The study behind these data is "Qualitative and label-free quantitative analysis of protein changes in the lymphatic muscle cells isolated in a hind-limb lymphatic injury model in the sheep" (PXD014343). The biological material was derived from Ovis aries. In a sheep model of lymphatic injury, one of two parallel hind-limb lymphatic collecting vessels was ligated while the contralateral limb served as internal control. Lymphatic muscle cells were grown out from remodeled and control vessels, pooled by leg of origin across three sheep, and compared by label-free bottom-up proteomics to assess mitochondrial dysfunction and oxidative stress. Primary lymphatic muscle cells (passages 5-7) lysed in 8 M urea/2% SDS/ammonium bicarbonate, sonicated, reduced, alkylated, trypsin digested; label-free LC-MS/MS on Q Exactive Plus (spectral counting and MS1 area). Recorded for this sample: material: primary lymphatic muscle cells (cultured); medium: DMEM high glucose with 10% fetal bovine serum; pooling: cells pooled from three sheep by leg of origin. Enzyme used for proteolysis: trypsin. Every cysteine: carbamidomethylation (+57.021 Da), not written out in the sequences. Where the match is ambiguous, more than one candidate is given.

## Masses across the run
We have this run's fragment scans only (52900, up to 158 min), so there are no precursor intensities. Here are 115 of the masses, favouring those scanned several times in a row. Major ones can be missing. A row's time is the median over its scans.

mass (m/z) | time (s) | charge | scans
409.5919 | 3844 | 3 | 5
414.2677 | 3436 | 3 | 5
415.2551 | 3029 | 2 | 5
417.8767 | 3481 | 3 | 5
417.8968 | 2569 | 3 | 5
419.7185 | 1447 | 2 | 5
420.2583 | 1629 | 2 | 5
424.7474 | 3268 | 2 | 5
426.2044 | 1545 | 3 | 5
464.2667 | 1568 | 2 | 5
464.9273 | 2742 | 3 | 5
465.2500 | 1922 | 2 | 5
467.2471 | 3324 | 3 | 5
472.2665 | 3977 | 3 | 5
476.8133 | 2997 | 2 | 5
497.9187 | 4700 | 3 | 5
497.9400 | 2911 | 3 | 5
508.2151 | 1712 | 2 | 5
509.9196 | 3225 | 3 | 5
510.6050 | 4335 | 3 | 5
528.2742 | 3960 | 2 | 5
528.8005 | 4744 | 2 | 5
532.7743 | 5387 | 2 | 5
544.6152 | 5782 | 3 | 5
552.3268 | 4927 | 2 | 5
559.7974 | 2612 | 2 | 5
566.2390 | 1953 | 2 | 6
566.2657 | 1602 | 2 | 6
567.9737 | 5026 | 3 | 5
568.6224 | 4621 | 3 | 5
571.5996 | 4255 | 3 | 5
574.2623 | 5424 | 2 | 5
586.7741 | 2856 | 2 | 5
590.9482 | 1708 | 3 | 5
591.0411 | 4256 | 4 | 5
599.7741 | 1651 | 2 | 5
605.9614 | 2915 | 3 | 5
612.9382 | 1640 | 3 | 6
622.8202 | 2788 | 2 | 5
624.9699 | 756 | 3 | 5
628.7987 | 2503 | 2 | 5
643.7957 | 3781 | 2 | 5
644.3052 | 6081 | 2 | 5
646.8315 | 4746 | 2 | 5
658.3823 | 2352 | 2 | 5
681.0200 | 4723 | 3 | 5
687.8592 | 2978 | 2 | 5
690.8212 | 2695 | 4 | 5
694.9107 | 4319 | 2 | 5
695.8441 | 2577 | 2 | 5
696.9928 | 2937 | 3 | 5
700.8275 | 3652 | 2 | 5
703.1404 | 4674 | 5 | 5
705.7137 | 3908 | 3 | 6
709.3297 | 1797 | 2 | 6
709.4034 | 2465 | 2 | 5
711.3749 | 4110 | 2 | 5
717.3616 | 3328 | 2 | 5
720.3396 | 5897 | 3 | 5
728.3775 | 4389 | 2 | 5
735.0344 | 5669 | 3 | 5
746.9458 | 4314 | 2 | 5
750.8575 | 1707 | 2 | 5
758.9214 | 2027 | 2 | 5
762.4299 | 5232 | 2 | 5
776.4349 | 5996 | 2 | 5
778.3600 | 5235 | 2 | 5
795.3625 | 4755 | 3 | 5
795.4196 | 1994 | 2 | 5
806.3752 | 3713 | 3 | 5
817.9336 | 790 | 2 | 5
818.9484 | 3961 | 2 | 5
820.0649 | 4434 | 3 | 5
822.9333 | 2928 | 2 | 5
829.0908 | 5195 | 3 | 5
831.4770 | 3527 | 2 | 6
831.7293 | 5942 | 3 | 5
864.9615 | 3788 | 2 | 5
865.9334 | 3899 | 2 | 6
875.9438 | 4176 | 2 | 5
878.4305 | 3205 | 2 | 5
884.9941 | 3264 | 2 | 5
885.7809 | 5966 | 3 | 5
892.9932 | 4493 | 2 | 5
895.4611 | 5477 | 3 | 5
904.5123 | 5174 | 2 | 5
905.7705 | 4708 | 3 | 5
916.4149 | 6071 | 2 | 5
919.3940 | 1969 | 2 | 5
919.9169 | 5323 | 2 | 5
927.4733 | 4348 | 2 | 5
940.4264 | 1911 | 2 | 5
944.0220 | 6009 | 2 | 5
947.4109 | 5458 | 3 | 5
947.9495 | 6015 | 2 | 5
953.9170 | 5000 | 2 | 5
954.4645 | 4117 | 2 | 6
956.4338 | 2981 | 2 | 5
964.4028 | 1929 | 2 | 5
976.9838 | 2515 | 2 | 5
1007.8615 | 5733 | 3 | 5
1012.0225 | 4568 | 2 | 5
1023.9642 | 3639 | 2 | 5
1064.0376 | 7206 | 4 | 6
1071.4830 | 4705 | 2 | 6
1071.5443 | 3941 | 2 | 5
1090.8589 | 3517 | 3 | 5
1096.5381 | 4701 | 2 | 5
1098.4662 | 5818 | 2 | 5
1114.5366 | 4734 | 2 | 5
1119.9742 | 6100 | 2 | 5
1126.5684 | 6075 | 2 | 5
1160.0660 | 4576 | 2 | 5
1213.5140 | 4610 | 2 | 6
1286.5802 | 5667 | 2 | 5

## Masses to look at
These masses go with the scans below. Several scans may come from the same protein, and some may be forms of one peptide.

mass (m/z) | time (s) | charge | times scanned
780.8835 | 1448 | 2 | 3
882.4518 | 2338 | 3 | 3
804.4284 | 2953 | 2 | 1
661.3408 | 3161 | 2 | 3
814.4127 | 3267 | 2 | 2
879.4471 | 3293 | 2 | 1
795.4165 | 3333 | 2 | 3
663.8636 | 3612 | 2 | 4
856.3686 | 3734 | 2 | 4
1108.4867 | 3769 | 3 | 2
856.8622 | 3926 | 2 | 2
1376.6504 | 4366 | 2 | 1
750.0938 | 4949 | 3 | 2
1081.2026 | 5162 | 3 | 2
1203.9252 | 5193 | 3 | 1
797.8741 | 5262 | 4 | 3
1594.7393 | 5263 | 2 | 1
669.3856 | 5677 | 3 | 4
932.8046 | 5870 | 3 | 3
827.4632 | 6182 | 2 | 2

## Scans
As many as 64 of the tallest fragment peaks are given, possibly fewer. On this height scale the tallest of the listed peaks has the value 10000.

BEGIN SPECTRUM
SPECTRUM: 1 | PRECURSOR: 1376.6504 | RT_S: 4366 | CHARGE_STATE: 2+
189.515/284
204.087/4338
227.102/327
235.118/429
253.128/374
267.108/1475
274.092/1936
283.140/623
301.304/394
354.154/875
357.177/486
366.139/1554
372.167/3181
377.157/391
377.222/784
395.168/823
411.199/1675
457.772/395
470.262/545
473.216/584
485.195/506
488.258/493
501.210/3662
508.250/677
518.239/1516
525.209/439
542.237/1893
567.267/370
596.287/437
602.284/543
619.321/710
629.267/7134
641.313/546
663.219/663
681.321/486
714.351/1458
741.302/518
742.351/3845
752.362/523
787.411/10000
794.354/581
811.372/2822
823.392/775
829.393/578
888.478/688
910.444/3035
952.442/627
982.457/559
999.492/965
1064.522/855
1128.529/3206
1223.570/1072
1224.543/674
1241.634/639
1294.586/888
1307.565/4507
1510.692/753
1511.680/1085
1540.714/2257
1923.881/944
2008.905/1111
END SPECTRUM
Suggested sequence: LLGADSATVFNVQEPEEEAANQEYK (prob. 0.90)
Protein: Palladin (JEQ12_009377, A0A836D5C4)
Labelled peaks:
* 470.26 = b5
* 567.27 = y4
* 681.32 = y5
* 752.36 = y6
* 823.39 = y7
* 952.44 = y8
* 1307.57 = y11

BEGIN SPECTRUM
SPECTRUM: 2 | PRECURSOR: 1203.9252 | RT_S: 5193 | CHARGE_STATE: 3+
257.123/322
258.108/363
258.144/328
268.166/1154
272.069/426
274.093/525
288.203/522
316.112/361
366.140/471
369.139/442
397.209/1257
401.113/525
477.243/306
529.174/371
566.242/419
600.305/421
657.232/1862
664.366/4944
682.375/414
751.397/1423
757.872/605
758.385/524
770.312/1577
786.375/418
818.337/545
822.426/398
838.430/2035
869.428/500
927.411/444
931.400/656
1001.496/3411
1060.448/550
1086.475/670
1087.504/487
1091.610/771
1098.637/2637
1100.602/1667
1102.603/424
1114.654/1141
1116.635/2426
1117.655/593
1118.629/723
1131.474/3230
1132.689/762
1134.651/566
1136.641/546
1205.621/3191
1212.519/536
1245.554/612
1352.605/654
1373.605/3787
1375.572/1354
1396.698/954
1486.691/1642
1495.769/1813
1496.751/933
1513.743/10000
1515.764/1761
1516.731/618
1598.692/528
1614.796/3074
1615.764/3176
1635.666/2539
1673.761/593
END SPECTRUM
Suggested sequence: KLDDQSEDEALELEGPLITPGSGTIYSSPGLYSK (prob. 0.90)
Protein: FERM domain containing kindlin 2 (FERMT2, A0AC11BMY5)
Labelled peaks:
* 268.17 = int(GPL)
* 316.11 = int(DEA)
* 397.21 = y3
* 566.24 = b10^2
* 600.31 = b5
* 664.37 = y6
* 751.40 = y7
* 838.43 = y8
* 931.40 = b8
* 1001.50 = y9
* 1060.45 = b9
* 1131.47 = b10
* 1373.61 = b12
* 1486.69 = b13
* 1513.74 = y15
* 1598.69 = b14-NH3
* 1614.80 = y16

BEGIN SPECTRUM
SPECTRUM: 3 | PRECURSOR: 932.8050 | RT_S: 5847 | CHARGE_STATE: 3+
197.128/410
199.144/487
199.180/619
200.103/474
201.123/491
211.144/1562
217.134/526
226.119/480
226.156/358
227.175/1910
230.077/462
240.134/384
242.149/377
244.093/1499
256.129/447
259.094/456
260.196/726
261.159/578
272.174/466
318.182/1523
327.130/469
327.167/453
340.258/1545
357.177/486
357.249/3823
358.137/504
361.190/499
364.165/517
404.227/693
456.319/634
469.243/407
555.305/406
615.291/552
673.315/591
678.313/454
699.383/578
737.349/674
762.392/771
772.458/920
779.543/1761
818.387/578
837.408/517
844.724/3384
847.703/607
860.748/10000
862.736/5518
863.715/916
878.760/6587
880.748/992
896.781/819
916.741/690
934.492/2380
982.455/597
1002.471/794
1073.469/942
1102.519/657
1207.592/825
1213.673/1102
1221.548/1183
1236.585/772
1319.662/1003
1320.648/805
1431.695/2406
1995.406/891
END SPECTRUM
Suggested sequence: LILITPPPLCEAAWAQECLQQGCK (prob. 0.60)
Protein: Isoamyl acetate-hydrolyzing esterase 1 homolog (JEQ12_013633, A0A836D4C3), if the peptide is right
Labelled peaks:
* 199.18 = a2
* 227.18 = b2
* 340.26 = b3
* 364.17 = y3
* 1073.47 = y18^2
* 1221.55 = y10

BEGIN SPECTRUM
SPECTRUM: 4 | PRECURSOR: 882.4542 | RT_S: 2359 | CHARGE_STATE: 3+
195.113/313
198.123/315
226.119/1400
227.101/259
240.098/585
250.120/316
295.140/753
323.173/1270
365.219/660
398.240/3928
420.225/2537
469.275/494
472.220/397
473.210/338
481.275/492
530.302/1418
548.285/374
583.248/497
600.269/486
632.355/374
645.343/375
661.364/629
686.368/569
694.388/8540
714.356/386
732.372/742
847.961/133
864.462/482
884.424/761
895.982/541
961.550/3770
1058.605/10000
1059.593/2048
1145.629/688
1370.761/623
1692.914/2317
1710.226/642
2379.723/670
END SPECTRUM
Suggested sequence: GGTQQQQQPPPQPGASPPAVPQAPGPK (prob. 0.90)
Protein: glutaminase (JEQ12_009708, A0A6P7DKN5)
Labelled peaks:
* 195.11 = int(PP)
* 198.12 = int(QP-CO)
* 226.12 = int(QP)
* 323.17 = int(QPP)
* 365.22 = int(PPAV)
* 398.24 = y4
* 420.23 = int(QPPP)
* 469.28 = y5
* 472.22 = b5
* 481.28 = y10^2
* 548.29 = int(PPQPGA)
* 583.25 = b6-NH3
* 600.27 = b6
* 694.39 = y7
* 961.55 = y10
* 1058.61 = y11
* 1145.63 = y12
* 1370.76 = y15
* 1692.91 = y18

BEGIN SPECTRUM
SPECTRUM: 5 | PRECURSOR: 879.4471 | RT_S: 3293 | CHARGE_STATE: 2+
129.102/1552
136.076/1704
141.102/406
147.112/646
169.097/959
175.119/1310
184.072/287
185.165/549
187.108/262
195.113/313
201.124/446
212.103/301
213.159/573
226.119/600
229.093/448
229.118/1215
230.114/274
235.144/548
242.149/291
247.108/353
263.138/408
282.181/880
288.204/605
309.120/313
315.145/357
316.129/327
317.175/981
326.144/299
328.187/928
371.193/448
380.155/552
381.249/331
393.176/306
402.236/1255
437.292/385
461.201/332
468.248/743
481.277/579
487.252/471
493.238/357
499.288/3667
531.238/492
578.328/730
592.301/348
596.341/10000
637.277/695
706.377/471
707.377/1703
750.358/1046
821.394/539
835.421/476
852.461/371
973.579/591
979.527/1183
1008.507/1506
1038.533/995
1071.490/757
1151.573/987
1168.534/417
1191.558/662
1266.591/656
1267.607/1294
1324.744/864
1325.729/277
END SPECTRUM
Suggested sequence: LDVYTQWQQPPPSAK (prob. 0.99)
Protein: Palladin (JEQ12_009377, A0A836D5C4)
Labelled peaks:
* 129.10 = y1-H2O
* 136.08 = imm. Y
* 147.11 = y1
* 195.11 = int(PP)
* 201.12 = a2
* 212.10 = int(TQ-H2O)
* 226.12 = int(QP)
* 229.12 = b2
* 230.11 = int(TQ)
* 235.14 = int(VY-CO)
* 263.14 = int(VY)
* 315.15 = int(QW)
* 328.19 = b3
* 393.18 = int(YTQ)
* 402.24 = y4
* 481.28 = y5-H2O
* 499.29 = y5
* 578.33 = y6-H2O
* 592.30 = b5
* 596.34 = y6
* 707.38 = y7-NH3
* 852.46 = y8
* 1038.53 = y9

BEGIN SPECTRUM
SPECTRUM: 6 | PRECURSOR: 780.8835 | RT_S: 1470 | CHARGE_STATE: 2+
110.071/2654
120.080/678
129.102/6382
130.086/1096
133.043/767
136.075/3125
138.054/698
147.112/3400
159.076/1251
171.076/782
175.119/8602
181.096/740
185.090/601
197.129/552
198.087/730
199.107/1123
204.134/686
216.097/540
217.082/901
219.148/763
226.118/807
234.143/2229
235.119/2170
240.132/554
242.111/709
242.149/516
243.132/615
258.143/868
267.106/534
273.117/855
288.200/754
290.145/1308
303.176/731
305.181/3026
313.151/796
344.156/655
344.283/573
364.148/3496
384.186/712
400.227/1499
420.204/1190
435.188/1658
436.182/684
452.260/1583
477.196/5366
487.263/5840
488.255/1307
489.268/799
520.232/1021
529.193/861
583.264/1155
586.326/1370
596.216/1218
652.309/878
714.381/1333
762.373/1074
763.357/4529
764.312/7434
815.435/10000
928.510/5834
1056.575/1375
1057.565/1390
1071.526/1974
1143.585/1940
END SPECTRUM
Suggested sequence: GTGDSSQITQVSPQR (prob. 0.99)
Protein: Integrin subunit beta 3 (ITGB3, A0AC11CFQ1)
Labelled peaks:
* 159.08 = b2
* 175.12 = y1
* 198.09 = b3-H2O
* 216.10 = b3
* 303.18 = y2
* 313.15 = int(SPQ)
* 400.23 = y3
* 487.26 = y4
* 586.33 = y5
* 714.38 = y6
* 815.44 = y7
* 928.51 = y8
* 1056.58 = y9

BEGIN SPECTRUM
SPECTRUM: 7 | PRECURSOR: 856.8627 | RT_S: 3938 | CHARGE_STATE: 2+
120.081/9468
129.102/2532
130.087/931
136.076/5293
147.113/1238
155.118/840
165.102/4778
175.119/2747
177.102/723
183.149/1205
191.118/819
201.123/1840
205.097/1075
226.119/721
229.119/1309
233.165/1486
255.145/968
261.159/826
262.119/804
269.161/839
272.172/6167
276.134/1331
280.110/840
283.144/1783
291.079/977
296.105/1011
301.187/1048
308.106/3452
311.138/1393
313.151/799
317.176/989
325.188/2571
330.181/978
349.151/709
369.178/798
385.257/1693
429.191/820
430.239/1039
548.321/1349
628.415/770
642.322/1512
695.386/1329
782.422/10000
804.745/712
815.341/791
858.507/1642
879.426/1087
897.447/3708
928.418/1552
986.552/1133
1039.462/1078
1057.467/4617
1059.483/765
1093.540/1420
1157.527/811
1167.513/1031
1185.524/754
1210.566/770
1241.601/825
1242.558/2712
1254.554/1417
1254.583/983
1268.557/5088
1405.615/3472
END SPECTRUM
Suggested sequence: FCYGQCN(deam)SFYIPR (prob. 0.99)
Protein: Gremlin 1, DAN family BMP antagonist (GREM1, A0AC11DG70)
Labelled peaks:
* 120.08 = imm. F
* 136.08 = imm. Y
* 175.12 = y1
* 255.15 = y2-NH3
* 272.17 = y2
* 280.11 = a2
* 283.14 = int(FY-CO)
* 308.11 = b2
* 311.14 = int(FY)
* 349.15 = int(YGQ)
* 385.26 = y3
* 548.32 = y4
* 695.39 = y5
* 782.42 = y6
* 879.43 = y7-H2O
* 897.45 = y7
* 1039.46 = y8-H2O
* 1057.47 = y8
* 1167.51 = y9-H2O
* 1185.52 = y9
* 1242.56 = y10
* 1405.62 = y11

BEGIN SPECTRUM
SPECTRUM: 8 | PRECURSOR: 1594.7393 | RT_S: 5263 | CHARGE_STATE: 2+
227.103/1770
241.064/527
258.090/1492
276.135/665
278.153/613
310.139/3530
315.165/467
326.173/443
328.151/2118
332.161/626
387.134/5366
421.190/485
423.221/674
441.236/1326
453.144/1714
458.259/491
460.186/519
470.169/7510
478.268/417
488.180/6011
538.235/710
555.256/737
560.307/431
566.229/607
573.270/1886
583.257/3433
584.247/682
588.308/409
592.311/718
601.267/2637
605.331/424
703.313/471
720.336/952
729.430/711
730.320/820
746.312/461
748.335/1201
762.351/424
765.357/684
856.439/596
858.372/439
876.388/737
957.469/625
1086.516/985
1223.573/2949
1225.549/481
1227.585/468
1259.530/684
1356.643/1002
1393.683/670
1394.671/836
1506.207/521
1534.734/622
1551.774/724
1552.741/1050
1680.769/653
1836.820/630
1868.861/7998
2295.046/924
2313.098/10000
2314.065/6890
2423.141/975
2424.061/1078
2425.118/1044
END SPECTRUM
Suggested sequence: CPETLFQPSFIGMESAGIHETTYNSIMK (prob. 0.99)
Protein: STAM-binding protein (JEQ12_014106, A0A836AIV6)
Labelled peaks:
* 227.10 = int(PE)
* 258.09 = b2
* 276.14 = int(FQ)
* 278.15 = y2
* 310.14 = int(PET-H2O)
* 315.17 = int(NSI)
* 328.15 = int(PET)
* 332.16 = int(PSF)
* 387.13 = b3
* 441.24 = int(PETL)
* 460.19 = a4
* 470.17 = b4-H2O
* 478.27 = y4
* 488.18 = b4
* 573.27 = a5
* 583.26 = b5-H2O
* 592.31 = y5
* 601.27 = b5
* 720.34 = a6
* 730.32 = b6-H2O
* 748.34 = b6
* 856.44 = y7
* 858.37 = b7-H2O
* 876.39 = b7
* 957.47 = y8
* 1086.52 = y9
* 1223.57 = y10
* 1393.68 = y12
* 1506.21 = y27-NH3^2
* 1534.73 = y14-NH3
* 1551.77 = y14
* 1680.77 = y15
* 1868.86 = y17
* 2295.05 = y21-H2O
* 2313.10 = y21
* 2423.14 = y22-H2O

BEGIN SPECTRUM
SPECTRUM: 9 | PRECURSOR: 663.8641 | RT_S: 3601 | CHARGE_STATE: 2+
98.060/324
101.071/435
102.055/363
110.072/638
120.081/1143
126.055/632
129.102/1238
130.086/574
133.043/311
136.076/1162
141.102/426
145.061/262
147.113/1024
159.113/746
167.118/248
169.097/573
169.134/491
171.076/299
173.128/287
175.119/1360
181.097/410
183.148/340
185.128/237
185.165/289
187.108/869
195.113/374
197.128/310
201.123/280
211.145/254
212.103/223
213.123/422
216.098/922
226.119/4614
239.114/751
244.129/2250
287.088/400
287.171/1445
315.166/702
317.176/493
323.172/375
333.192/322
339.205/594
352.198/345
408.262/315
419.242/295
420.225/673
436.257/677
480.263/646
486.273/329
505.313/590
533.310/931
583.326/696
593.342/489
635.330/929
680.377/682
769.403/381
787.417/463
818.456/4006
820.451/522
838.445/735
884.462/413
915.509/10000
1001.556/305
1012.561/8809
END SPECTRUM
Suggested sequence: VSGAPPPQIFWK (prob. 0.99)
Protein: Palladin (JEQ12_009377, A0A836D5C4)
Labelled peaks:
* 101.07 = imm. Q
* 120.08 = imm. F
* 129.10 = y1-H2O
* 130.09 = y1-NH3
* 145.06 = int(SG)
* 147.11 = y1
* 159.11 = a2
* 167.12 = int(PP-CO)
* 169.10 = b2-H2O
* 187.11 = b2
* 195.11 = int(PP)
* 216.10 = int(SGA)
* 226.12 = b3-H2O
* 244.13 = b3
* 287.17 = a4
* 315.17 = b4
* 323.17 = int(PPQ)
* 333.19 = y2
* 339.21 = int(PQI)
* 420.23 = int(PPPQ)
* 436.26 = int(PPQI)
* 480.26 = y3
* 486.27 = int(PQIF)
* 533.31 = int(PPPQI)
* 583.33 = int(PPQIF)
* 593.34 = y4
* 680.38 = int(PPPQIF)
* 769.40 = int(PPQIFW)
* 818.46 = y6
* 915.51 = y7
* 1012.56 = y8

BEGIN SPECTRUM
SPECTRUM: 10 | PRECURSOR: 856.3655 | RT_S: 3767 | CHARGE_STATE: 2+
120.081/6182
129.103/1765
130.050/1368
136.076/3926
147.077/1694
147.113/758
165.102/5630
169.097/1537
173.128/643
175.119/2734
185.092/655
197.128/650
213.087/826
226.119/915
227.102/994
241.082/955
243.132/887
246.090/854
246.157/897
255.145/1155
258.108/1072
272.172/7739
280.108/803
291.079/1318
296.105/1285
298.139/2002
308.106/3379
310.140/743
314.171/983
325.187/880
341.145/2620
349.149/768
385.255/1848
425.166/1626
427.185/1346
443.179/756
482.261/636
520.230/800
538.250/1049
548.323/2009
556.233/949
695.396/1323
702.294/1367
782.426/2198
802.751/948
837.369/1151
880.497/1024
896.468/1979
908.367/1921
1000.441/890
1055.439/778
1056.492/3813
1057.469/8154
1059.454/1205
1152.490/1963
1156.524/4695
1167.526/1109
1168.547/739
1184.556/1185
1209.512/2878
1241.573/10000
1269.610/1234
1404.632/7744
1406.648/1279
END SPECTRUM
Compared with scan 7, the neutral mass is about 0.99 Da lighter. Recurring here: scan 7's b2, y1, y2, y3, y4, y5 and y6. Shifted by that mass: that scan's y7 to 896.47, y8 to 1056.49, y9 to 1184.56, y10 to 1241.57, y11 to 1404.63.
Suggested sequence: FCYGQCNSFYIPR (prob. 0.90)
Protein: Gremlin 1, DAN family BMP antagonist (GREM1, A0AC11DG70)
Labelled peaks:
* 120.08 = imm. F
* 136.08 = imm. Y
* 175.12 = y1
* 255.15 = y2-NH3
* 272.17 = y2
* 280.11 = a2
* 308.11 = b2
* 349.15 = int(YGQ)
* 385.26 = y3
* 443.18 = a3
* 520.23 = y8-NH3^2
* 548.32 = y4
* 695.40 = y5
* 782.43 = y6
* 896.47 = y7
* 1056.49 = y8
* 1167.53 = y9-NH3
* 1184.56 = y9
* 1241.57 = y10
* 1404.63 = y11

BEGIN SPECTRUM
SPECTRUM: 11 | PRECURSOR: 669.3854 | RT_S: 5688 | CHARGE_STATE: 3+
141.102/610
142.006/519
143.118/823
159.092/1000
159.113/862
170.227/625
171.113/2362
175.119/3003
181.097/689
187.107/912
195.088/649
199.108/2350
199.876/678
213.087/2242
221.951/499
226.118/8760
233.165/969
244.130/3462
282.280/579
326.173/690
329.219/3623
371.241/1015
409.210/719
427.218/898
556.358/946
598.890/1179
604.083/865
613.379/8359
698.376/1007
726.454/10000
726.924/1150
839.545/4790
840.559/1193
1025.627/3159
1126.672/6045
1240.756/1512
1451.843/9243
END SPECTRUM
Suggested sequence: VSGLPTPDLTWLLGGKPVR (prob. 0.99)
Protein: Palladin (JEQ12_009377, A0A836D5C4)
Labelled peaks:
* 143.12 = int(GL-CO)
* 159.09 = imm. W
* 159.11 = a2
* 171.11 = int(GL)
* 175.12 = y1
* 181.10 = int(PT-H2O)
* 187.11 = b2
* 199.11 = int(PT)
* 213.09 = int(PD)
* 226.12 = b3-H2O
* 244.13 = b3
* 326.17 = int(PDL)
* 371.24 = y3
* 427.22 = int(TPDL)
* 556.36 = y5
* 613.38 = y6
* 726.45 = y7
* 839.55 = y8
* 1025.63 = y9
* 1126.67 = y10
* 1451.84 = y13

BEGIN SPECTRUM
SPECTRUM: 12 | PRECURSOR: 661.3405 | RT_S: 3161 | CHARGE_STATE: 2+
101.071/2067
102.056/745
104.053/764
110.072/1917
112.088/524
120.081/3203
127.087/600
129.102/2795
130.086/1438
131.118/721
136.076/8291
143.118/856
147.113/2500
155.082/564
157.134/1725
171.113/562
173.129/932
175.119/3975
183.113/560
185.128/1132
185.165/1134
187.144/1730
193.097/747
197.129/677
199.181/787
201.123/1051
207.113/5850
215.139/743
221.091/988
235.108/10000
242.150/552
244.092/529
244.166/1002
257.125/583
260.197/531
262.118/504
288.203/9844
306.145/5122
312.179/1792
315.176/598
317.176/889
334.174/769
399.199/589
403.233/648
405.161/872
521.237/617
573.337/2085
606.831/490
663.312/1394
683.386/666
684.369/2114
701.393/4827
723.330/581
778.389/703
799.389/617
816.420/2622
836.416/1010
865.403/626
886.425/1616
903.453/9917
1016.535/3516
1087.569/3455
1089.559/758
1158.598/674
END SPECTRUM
Suggested sequence: YAALSDQGLDIR (prob. 0.99)
Protein: Palladin (JEQ12_009377, A0A836D5C4)
Labelled peaks:
* 101.07 = imm. Q
* 112.09 = imm. R-NH3
* 136.08 = imm. Y
* 143.12 = int(GL-CO)
* 157.13 = int(AL-CO)
* 171.11 = int(GL)
* 173.13 = int(LS-CO)
* 175.12 = y1
* 183.11 = int(LS-H2O)
* 185.13 = int(AL)
* 201.12 = int(LS)
* 207.11 = a2
* 235.11 = b2
* 244.09 = int(DQ)
* 288.20 = y2
* 306.15 = b3
* 403.23 = y3
* 573.34 = y5
* 683.39 = y6-H2O
* 684.37 = y6-NH3
* 701.39 = y6
* 799.39 = y7-NH3
* 816.42 = y7
* 886.43 = y8-NH3
* 903.45 = y8
* 1016.54 = y9
* 1087.57 = y10

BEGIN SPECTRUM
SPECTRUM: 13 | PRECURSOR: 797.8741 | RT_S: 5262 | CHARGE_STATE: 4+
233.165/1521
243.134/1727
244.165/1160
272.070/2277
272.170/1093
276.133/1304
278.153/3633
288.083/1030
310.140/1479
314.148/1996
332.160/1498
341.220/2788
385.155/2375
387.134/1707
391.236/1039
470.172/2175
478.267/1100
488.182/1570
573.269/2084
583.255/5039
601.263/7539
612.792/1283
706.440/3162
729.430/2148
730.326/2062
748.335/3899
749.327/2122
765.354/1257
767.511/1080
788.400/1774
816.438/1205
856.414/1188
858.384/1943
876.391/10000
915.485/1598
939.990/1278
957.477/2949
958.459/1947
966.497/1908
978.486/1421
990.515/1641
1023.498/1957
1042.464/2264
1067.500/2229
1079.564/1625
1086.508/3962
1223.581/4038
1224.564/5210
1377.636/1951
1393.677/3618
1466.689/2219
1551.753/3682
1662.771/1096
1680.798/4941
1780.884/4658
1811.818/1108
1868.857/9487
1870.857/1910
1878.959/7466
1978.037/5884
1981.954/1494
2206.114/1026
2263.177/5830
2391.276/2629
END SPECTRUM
Same neutral mass as scan 8, at another charge and at about the same time. Recurring here: scan 8's y4, y8, y9, y10, y12, y14, y15 and y17.
Suggested sequence: CPETLFQPSFIGMESAGIHETTYNSIMK (prob. 0.99)
Protein: STAM-binding protein (JEQ12_014106, A0A836AIV6)
Labelled peaks:
* 276.13 = int(FQ)
* 278.15 = y2
* 314.15 = int(PSF-H2O)
* 332.16 = int(PSF)
* 387.13 = b3
* 391.24 = y3
* 470.17 = b4-H2O
* 478.27 = y4
* 488.18 = b4
* 573.27 = a5
* 583.26 = b5-H2O
* 601.26 = b5
* 730.33 = b6-H2O
* 748.34 = b6
* 856.41 = y7
* 858.38 = b7-H2O
* 876.39 = b7
* 957.48 = y8
* 1042.46 = b9-H2O
* 1086.51 = y9
* 1223.58 = y10
* 1377.64 = b12
* 1393.68 = y12
* 1551.75 = y14
* 1662.77 = y15-H2O
* 1680.80 = y15
* 1811.82 = y16
* 1868.86 = y17
* 1981.95 = y18

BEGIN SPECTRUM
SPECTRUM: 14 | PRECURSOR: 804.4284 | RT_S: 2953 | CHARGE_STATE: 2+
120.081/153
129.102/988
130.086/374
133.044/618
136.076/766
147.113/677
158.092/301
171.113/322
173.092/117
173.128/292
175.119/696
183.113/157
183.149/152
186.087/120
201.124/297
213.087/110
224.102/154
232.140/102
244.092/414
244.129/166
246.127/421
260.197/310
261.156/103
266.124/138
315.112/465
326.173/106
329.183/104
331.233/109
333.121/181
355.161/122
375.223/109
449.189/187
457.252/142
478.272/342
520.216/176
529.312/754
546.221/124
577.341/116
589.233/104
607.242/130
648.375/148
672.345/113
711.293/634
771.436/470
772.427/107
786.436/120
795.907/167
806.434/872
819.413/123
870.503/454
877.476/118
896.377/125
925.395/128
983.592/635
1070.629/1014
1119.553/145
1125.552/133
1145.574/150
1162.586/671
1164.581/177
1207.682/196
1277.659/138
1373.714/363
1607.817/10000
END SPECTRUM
Suggested sequence: EN(deam)GVHSLVIEPVSAR (prob. 0.60); or ENGVHSLVIEPVSAR isolated at M+1 (prob. 0.25)
Either deamidation, or the instrument picked a heavier isotope.
Protein: Palladin (JEQ12_009377, A0A836D5C4)
Labelled peaks for the leading candidate:
* 158.09 = y1-NH3
* 175.12 = y1
* 520.22 = b5-H2O
* 529.31 = y5
* 607.24 = b6-H2O
* 771.44 = y7
* 795.91 = precursor-NH3^2
* 870.50 = y8
* 983.59 = y9
* 1070.63 = y10
* 1207.68 = y11

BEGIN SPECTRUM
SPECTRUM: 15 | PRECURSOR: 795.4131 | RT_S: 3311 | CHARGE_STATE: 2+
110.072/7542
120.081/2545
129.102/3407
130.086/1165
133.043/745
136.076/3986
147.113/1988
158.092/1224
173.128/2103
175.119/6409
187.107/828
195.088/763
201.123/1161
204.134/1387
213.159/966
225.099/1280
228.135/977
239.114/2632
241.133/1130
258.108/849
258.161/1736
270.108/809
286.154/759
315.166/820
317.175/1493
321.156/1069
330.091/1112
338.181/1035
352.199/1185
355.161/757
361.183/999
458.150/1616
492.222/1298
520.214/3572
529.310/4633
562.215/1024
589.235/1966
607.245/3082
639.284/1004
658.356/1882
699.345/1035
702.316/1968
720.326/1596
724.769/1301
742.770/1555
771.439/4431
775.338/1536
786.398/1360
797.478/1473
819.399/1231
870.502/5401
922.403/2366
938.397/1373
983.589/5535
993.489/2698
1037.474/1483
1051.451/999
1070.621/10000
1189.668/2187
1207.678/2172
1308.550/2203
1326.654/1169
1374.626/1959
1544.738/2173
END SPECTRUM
Suggested sequence: EN(-nh3)GVHSLVIEPVSAR (prob. 0.70)
Protein: Palladin (JEQ12_009377, A0A836D5C4), if the peptide is right
Labelled peaks:
* 110.07 = imm. H
* 158.09 = y1-NH3
* 173.13 = int(SL-CO)
* 175.12 = y1
* 187.11 = int(VS)
* 201.12 = int(SL)
* 213.16 = int(LV)
* 225.10 = int(HS)
* 338.18 = int(HSL)
* 492.22 = a5
* 520.21 = b5
* 529.31 = y5
* 589.24 = b6-H2O
* 607.25 = b6
* 658.36 = y6
* 702.32 = b7-H2O
* 720.33 = b7
* 771.44 = y7
* 819.40 = b8
* 870.50 = y8
* 983.59 = y9
* 1070.62 = y10
* 1189.67 = y11-H2O
* 1207.68 = y11
* 1326.65 = b13-H2O

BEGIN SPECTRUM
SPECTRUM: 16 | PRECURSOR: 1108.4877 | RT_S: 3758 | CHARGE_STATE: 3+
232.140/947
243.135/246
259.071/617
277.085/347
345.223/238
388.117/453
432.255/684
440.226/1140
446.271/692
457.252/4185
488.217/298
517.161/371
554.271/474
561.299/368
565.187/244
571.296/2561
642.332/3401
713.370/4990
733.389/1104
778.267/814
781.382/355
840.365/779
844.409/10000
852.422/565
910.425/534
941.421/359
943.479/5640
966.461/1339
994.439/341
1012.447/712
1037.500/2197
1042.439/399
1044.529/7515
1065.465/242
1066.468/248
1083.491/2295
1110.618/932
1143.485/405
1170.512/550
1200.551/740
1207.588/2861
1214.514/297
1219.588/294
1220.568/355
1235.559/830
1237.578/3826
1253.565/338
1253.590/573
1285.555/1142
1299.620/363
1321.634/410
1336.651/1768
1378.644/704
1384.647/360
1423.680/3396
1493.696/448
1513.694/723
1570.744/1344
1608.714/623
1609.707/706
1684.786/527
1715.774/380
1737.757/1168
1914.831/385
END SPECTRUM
Suggested sequence: SDPSGTCSLHTAASTLEDDGNYTVMAANPQGR (prob. 0.99)
Protein: Palladin (JEQ12_009377, A0A836D5C4)
Labelled peaks:
* 232.14 = y2
* 243.14 = int(LE)
* 440.23 = y4-NH3
* 457.25 = y4
* 554.27 = y5-NH3
* 571.30 = y5
* 642.33 = y6
* 713.37 = y7
* 844.41 = y8
* 943.48 = y9
* 1042.44 = b10
* 1044.53 = y10
* 1143.49 = b11
* 1207.59 = y11
* 1214.51 = b12
* 1285.56 = b13
* 1321.63 = y12
* 1378.64 = y13
* 1493.70 = y14
* 1608.71 = y15
* 1609.71 = y31-H2O^2
* 1715.77 = b17
* 1737.76 = y16

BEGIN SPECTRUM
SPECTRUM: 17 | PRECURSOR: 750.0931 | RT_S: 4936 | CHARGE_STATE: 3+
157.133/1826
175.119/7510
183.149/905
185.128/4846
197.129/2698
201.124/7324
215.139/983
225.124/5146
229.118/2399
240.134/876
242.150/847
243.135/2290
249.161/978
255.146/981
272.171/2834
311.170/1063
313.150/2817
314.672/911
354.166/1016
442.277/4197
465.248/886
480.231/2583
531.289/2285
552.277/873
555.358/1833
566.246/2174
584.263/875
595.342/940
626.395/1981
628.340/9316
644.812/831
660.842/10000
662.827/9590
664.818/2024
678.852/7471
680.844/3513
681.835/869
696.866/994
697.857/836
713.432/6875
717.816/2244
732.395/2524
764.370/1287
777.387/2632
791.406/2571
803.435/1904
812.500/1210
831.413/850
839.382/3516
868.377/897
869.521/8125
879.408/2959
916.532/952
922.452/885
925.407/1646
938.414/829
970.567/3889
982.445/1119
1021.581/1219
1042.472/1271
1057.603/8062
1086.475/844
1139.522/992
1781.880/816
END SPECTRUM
Suggested sequence: ALLPSQPAAAATVSTGVSALGLPR (prob. 0.90)
Protein: Palladin (JEQ12_009377, A0A836D5C4)
Labelled peaks:
* 157.13 = a2
* 175.12 = y1
* 185.13 = b2
* 240.13 = int(PAA)
* 242.15 = int(ALG)
* 255.15 = y2-NH3
* 272.17 = y2
* 311.17 = int(PAAA)
* 313.15 = int(PSQ)
* 442.28 = y4
* 552.28 = int(PSQPAA)
* 555.36 = y5
* 626.40 = y6
* 713.43 = y7
* 812.50 = y8
* 869.52 = y9
* 970.57 = y10
* 1057.60 = y11

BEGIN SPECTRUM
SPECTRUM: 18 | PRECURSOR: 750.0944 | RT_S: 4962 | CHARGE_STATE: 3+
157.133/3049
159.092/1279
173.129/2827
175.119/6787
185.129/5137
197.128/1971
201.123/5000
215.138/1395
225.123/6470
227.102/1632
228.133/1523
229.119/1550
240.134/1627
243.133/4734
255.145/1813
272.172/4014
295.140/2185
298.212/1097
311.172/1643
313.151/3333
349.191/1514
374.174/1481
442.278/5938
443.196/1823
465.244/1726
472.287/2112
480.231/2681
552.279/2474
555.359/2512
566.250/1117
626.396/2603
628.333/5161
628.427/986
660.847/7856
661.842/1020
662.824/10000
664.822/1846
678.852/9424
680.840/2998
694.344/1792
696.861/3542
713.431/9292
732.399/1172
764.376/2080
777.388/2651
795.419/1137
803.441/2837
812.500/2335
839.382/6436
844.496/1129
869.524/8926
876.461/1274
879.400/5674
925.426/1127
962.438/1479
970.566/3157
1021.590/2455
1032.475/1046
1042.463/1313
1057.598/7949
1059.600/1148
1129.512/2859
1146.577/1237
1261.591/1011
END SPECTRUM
The same precursor as scan 17 and at about the same time. Shared peaks include that scan's y4, y5, y6, y7, y8, y9, y10 and y11.
Suggested sequence: ALLPSQPAAAATVSTGVSALGLPR (prob. 0.99)
Protein: Palladin (JEQ12_009377, A0A836D5C4)
Labelled peaks:
* 157.13 = a2
* 175.12 = y1
* 185.13 = b2
* 240.13 = int(PAA)
* 255.15 = y2-NH3
* 272.17 = y2
* 295.14 = int(PSQ-H2O)
* 298.21 = b3
* 311.17 = int(PAAA)
* 313.15 = int(PSQ)
* 442.28 = y4
* 552.28 = int(PSQPAA)
* 555.36 = y5
* 626.40 = y6
* 713.43 = y7
* 812.50 = y8
* 869.52 = y9
* 970.57 = y10
* 1057.60 = y11

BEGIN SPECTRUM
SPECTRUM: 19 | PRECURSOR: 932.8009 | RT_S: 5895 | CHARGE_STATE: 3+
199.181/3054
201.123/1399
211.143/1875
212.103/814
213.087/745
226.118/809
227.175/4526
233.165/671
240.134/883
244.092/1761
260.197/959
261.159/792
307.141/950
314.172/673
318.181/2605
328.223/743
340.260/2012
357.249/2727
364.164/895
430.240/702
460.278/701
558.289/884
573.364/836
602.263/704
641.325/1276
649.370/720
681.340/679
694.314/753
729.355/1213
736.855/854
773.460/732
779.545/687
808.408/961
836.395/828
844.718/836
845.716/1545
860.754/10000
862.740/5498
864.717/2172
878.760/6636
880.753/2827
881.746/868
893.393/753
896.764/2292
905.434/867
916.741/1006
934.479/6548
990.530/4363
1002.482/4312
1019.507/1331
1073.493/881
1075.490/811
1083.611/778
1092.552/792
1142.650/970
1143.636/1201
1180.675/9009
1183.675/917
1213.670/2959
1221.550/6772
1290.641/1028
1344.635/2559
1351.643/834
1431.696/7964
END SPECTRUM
Suggested sequence: LILITPPPLCEAAWAQECLQQGCK (prob. 0.70); or FLGPNVMEDQDLREIGISDAQHRR (prob. 0.10)
More than one sequence is compatible with the scan.
Protein: Isoamyl acetate-hydrolyzing esterase 1 homolog (JEQ12_013633, A0A836D4C3), if the peptide is right
Labelled peaks for the leading candidate:
* 199.18 = a2
* 227.18 = b2
* 307.14 = y2
* 340.26 = b3
* 364.16 = y3
* 602.26 = y10-H2O^2
* 893.39 = y7
* 1073.49 = y18^2
* 1221.55 = y10

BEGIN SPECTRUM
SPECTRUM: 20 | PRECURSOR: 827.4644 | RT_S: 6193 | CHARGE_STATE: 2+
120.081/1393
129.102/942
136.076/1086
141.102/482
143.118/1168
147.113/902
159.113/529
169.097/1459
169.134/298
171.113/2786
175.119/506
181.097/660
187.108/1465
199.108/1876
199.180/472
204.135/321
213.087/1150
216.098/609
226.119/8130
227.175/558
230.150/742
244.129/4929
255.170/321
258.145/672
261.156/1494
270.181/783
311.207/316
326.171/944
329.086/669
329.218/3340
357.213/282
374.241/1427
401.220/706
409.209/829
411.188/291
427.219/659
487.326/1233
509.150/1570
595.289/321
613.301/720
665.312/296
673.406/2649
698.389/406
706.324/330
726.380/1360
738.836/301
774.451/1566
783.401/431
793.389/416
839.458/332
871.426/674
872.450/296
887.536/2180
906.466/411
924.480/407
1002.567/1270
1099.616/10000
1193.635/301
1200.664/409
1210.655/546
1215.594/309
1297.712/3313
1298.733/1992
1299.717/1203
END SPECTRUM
Compared with scan 11, this peptide measures about 352.22 Da lighter. Shared peaks include scan 11's b2 and b3. Shifted by that mass: scan 11's y5 to 204.14 (y2 here), y6 to 261.16 (y3 here), y7 to 374.24 (y4 here), y8 to 487.33 (y5 here), y9 to 673.41 (y6 here).
Suggested sequence: VSGLPTPDLTWLLGGK (prob. 0.99)
Protein: Palladin (JEQ12_009377, A0A836D5C4)
Labelled peaks:
* 129.10 = y1-H2O
* 143.12 = int(GL-CO)
* 147.11 = y1
* 159.11 = a2
* 169.10 = b2-H2O
* 171.11 = int(GL)
* 181.10 = int(PT-H2O)
* 187.11 = b2
* 199.11 = int(PT)
* 199.18 = int(LL-CO)
* 204.14 = y2
* 213.09 = int(PD)
* 226.12 = b3-H2O
* 227.18 = int(LL)
* 244.13 = b3
* 258.15 = int(SGL)
* 261.16 = y3
* 326.17 = int(PDL)
* 329.22 = a4
* 357.21 = b4
* 374.24 = y4
* 401.22 = int(LTW)
* 411.19 = int(PTPD)
* 427.22 = int(TPDL)
* 487.33 = y5
* 613.30 = int(PDLTW)
* 673.41 = y6
* 726.38 = int(PDLTWL)
* 774.45 = y7
* 887.54 = y8
* 1002.57 = y9
* 1099.62 = y10
* 1200.66 = y11
* 1297.71 = y12

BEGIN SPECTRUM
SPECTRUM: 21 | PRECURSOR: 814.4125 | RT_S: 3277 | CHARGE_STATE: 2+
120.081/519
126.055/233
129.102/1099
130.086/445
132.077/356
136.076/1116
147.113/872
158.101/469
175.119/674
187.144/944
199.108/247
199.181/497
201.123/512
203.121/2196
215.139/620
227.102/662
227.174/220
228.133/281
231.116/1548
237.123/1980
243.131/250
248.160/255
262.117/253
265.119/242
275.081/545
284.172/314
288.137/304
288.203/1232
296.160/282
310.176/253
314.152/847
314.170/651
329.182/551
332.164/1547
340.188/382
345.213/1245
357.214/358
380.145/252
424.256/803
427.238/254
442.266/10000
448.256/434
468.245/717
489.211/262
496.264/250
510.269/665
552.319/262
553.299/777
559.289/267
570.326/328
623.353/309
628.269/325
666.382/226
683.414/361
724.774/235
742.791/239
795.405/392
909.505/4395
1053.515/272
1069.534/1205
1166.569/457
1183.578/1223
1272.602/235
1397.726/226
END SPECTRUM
Suggested sequence: MVTLNCPELQPPTK (prob. 0.99)
Protein: Gremlin 1, DAN family BMP antagonist (GREM1, A0AC11DG70)
Labelled peaks:
* 129.10 = y1-H2O
* 130.09 = y1-NH3
* 147.11 = y1
* 187.14 = int(TL-CO)
* 199.11 = int(PT)
* 201.12 = int(VT)
* 203.12 = a2
* 215.14 = int(TL)
* 227.10 = int(PE)
* 228.13 = int(LN)
* 231.12 = b2
* 248.16 = y2
* 275.08 = int(NC)
* 296.16 = int(PPT)
* 314.15 = b3-H2O
* 329.18 = int(TLN)
* 332.16 = b3
* 340.19 = int(PEL)
* 345.21 = y3
* 424.26 = y4-H2O
* 427.24 = b4-H2O
* 442.27 = y4
* 468.25 = int(PELQ)
* 489.21 = int(TLNC)
* 552.32 = y5-H2O
* 553.30 = y5-NH3
* 559.29 = b5
* 570.33 = y5
* 666.38 = y6-NH3
* 683.41 = y6
* 909.51 = y8
* 1069.53 = y9
* 1183.58 = y10

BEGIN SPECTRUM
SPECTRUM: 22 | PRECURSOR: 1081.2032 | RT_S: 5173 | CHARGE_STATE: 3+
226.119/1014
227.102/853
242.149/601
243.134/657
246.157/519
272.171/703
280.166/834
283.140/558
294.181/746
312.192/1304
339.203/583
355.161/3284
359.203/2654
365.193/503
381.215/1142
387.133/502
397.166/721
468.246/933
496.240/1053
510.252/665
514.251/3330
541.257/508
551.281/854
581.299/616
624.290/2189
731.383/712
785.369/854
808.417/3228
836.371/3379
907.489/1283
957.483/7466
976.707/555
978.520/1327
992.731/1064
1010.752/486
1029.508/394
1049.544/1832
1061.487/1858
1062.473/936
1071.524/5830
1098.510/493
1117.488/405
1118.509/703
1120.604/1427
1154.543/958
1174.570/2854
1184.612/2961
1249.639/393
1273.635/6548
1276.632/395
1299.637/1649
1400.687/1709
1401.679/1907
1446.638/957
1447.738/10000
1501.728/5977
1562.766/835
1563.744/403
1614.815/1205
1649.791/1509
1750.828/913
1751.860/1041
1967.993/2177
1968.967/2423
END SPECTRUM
Suggested sequence: MQHLNPDPQLVPEQITTDINPECLVSPR (prob. 0.99)
Protein: FERM domain containing kindlin 2 (FERMT2, A0AC11BMY5)
Labelled peaks:
* 226.12 = int(PQ)
* 227.10 = int(PE)
* 242.15 = int(QL)
* 272.17 = y2
* 339.20 = int(PQL)
* 355.16 = int(PEQ)
* 359.20 = y3
* 365.19 = int(HLN)
* 387.13 = int(PEC)
* 397.17 = b3
* 468.25 = int(PEQI)
* 510.25 = b4
* 551.28 = int(PDPQL)
* 624.29 = b5
* 731.38 = y6
* 836.37 = b7
* 957.48 = y8
* 1029.51 = b18^2
* 1061.49 = b9
* 1071.52 = y9
* 1174.57 = b10
* 1184.61 = y10
* 1273.64 = b11
* 1299.64 = y11
* 1400.69 = y12
* 1401.68 = y12+i
* 1501.73 = y13
* 1614.82 = y14
* 1968.97 = y17

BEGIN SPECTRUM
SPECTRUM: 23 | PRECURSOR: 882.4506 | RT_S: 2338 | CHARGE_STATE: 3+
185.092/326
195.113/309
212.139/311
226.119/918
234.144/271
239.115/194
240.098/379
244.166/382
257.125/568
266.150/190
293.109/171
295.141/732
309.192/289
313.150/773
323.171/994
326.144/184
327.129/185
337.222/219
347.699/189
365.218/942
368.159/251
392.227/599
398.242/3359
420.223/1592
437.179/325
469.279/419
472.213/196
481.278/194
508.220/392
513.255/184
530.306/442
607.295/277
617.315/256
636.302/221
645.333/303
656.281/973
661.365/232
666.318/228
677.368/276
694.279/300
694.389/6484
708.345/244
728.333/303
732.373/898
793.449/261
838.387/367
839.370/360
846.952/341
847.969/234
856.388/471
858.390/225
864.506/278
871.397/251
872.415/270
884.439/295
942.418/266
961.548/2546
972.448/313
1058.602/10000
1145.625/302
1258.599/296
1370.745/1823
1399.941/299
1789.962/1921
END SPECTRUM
Same precursor as scan 4 and at about the same time. Recurring here: that scan's y4, y5, y7, y10, y10^2, y11, y12 and y15.
Suggested sequence: GGTQQQQQPPPQPGASPPAVPQAPGPK (prob. 0.99)
Protein: glutaminase (JEQ12_009708, A0A6P7DKN5)
Labelled peaks:
* 185.09 = int(SP)
* 195.11 = int(PP)
* 226.12 = int(QP)
* 244.17 = y2
* 257.13 = int(QQ)
* 266.15 = int(PPA)
* 313.15 = int(PGAS)
* 323.17 = int(QPP)
* 326.14 = b4-H2O
* 327.13 = b4-NH3
* 347.70 = y7^2
* 365.22 = int(PPAV)
* 398.24 = y4
* 420.22 = int(QPPP)
* 469.28 = y5
* 472.21 = b5
* 481.28 = y10^2
* 677.37 = y7-NH3
* 694.39 = y7
* 728.33 = b7
* 838.39 = b8-H2O
* 839.37 = b8-NH3
* 846.95 = y18^2
* 856.39 = b8
* 961.55 = y10
* 1058.60 = y11
* 1145.63 = y12
* 1370.75 = y15
* 1789.96 = y19

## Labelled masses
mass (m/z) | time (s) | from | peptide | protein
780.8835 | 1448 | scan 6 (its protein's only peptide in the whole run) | GTGDSSQITQVSPQR | ITGB3 (rests on one peptide)
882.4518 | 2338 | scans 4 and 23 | GGTQQQQQPPPQPGASPPAVPQAPGPK | glutaminase (A0A6P7DKN5)
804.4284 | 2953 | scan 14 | EN(deam)GVHSLVIEPVSAR (uncertain) | Palladin (A0A836D5C4)
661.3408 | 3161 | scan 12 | YAALSDQGLDIR | Palladin (A0A836D5C4)
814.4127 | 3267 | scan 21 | MVTLNCPELQPPTK | GREM1
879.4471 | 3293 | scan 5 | LDVYTQWQQPPPSAK | Palladin (A0A836D5C4)
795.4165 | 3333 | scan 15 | EN(-nh3)GVHSLVIEPVSAR (uncertain) | Palladin (A0A836D5C4), if the peptide is right
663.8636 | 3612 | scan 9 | VSGAPPPQIFWK | Palladin (A0A836D5C4)
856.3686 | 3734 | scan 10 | FCYGQCNSFYIPR | GREM1
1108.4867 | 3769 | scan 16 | SDPSGTCSLHTAASTLEDDGNYTVMAANPQGR | Palladin (A0A836D5C4)
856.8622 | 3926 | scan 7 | FCYGQCN(deam)SFYIPR | GREM1
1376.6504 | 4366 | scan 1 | LLGADSATVFNVQEPEEEAANQEYK | Palladin (A0A836D5C4)
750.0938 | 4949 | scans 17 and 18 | ALLPSQPAAAATVSTGVSALGLPR | Palladin (A0A836D5C4)
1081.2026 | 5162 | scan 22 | MQHLNPDPQLVPEQITTDINPECLVSPR | FERMT2
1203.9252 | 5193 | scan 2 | KLDDQSEDEALELEGPLITPGSGTIYSSPGLYSK | FERMT2
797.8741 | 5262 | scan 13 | CPETLFQPSFIGMESAGIHETTYNSIMK | STAM-binding protein (A0A836AIV6)
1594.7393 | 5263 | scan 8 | CPETLFQPSFIGMESAGIHETTYNSIMK | STAM-binding protein (A0A836AIV6)
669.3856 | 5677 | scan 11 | VSGLPTPDLTWLLGGKPVR | Palladin (A0A836D5C4)
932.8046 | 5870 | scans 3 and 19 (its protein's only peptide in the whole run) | LILITPPPLCEAAWAQECLQQGCK (uncertain) | Isoamyl acetate-hydrolyzing esterase 1 homolog (A0A836D4C3), if the peptide is right (rests on one peptide)
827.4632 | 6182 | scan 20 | VSGLPTPDLTWLLGGK | Palladin (A0A836D5C4)

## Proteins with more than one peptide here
- Scans 1, 5, 9, 11, 12, 14, 16, 17, 18 and 20: 9 peptides of Palladin (JEQ12_009377, A0A836D5C4). These scans cover residues 502-525, 587-611, 703-734, 809-827, 838-852, 908-919, 974-988 and 999-1010 of its 1034 residues. Scan 15 may belong here too.
- Scans 2 and 22: 2 peptides of FERM domain containing kindlin 2 (FERMT2, A0AC11BMY5). These scans cover residues 154-187 and 498-525 of its 695 residues.
- Scans 7, 10 and 21: 2 peptides of Gremlin 1, DAN family BMP antagonist (GREM1, A0AC11DG70). These scans cover residues 197-209 and 233-246 of its 264 residues.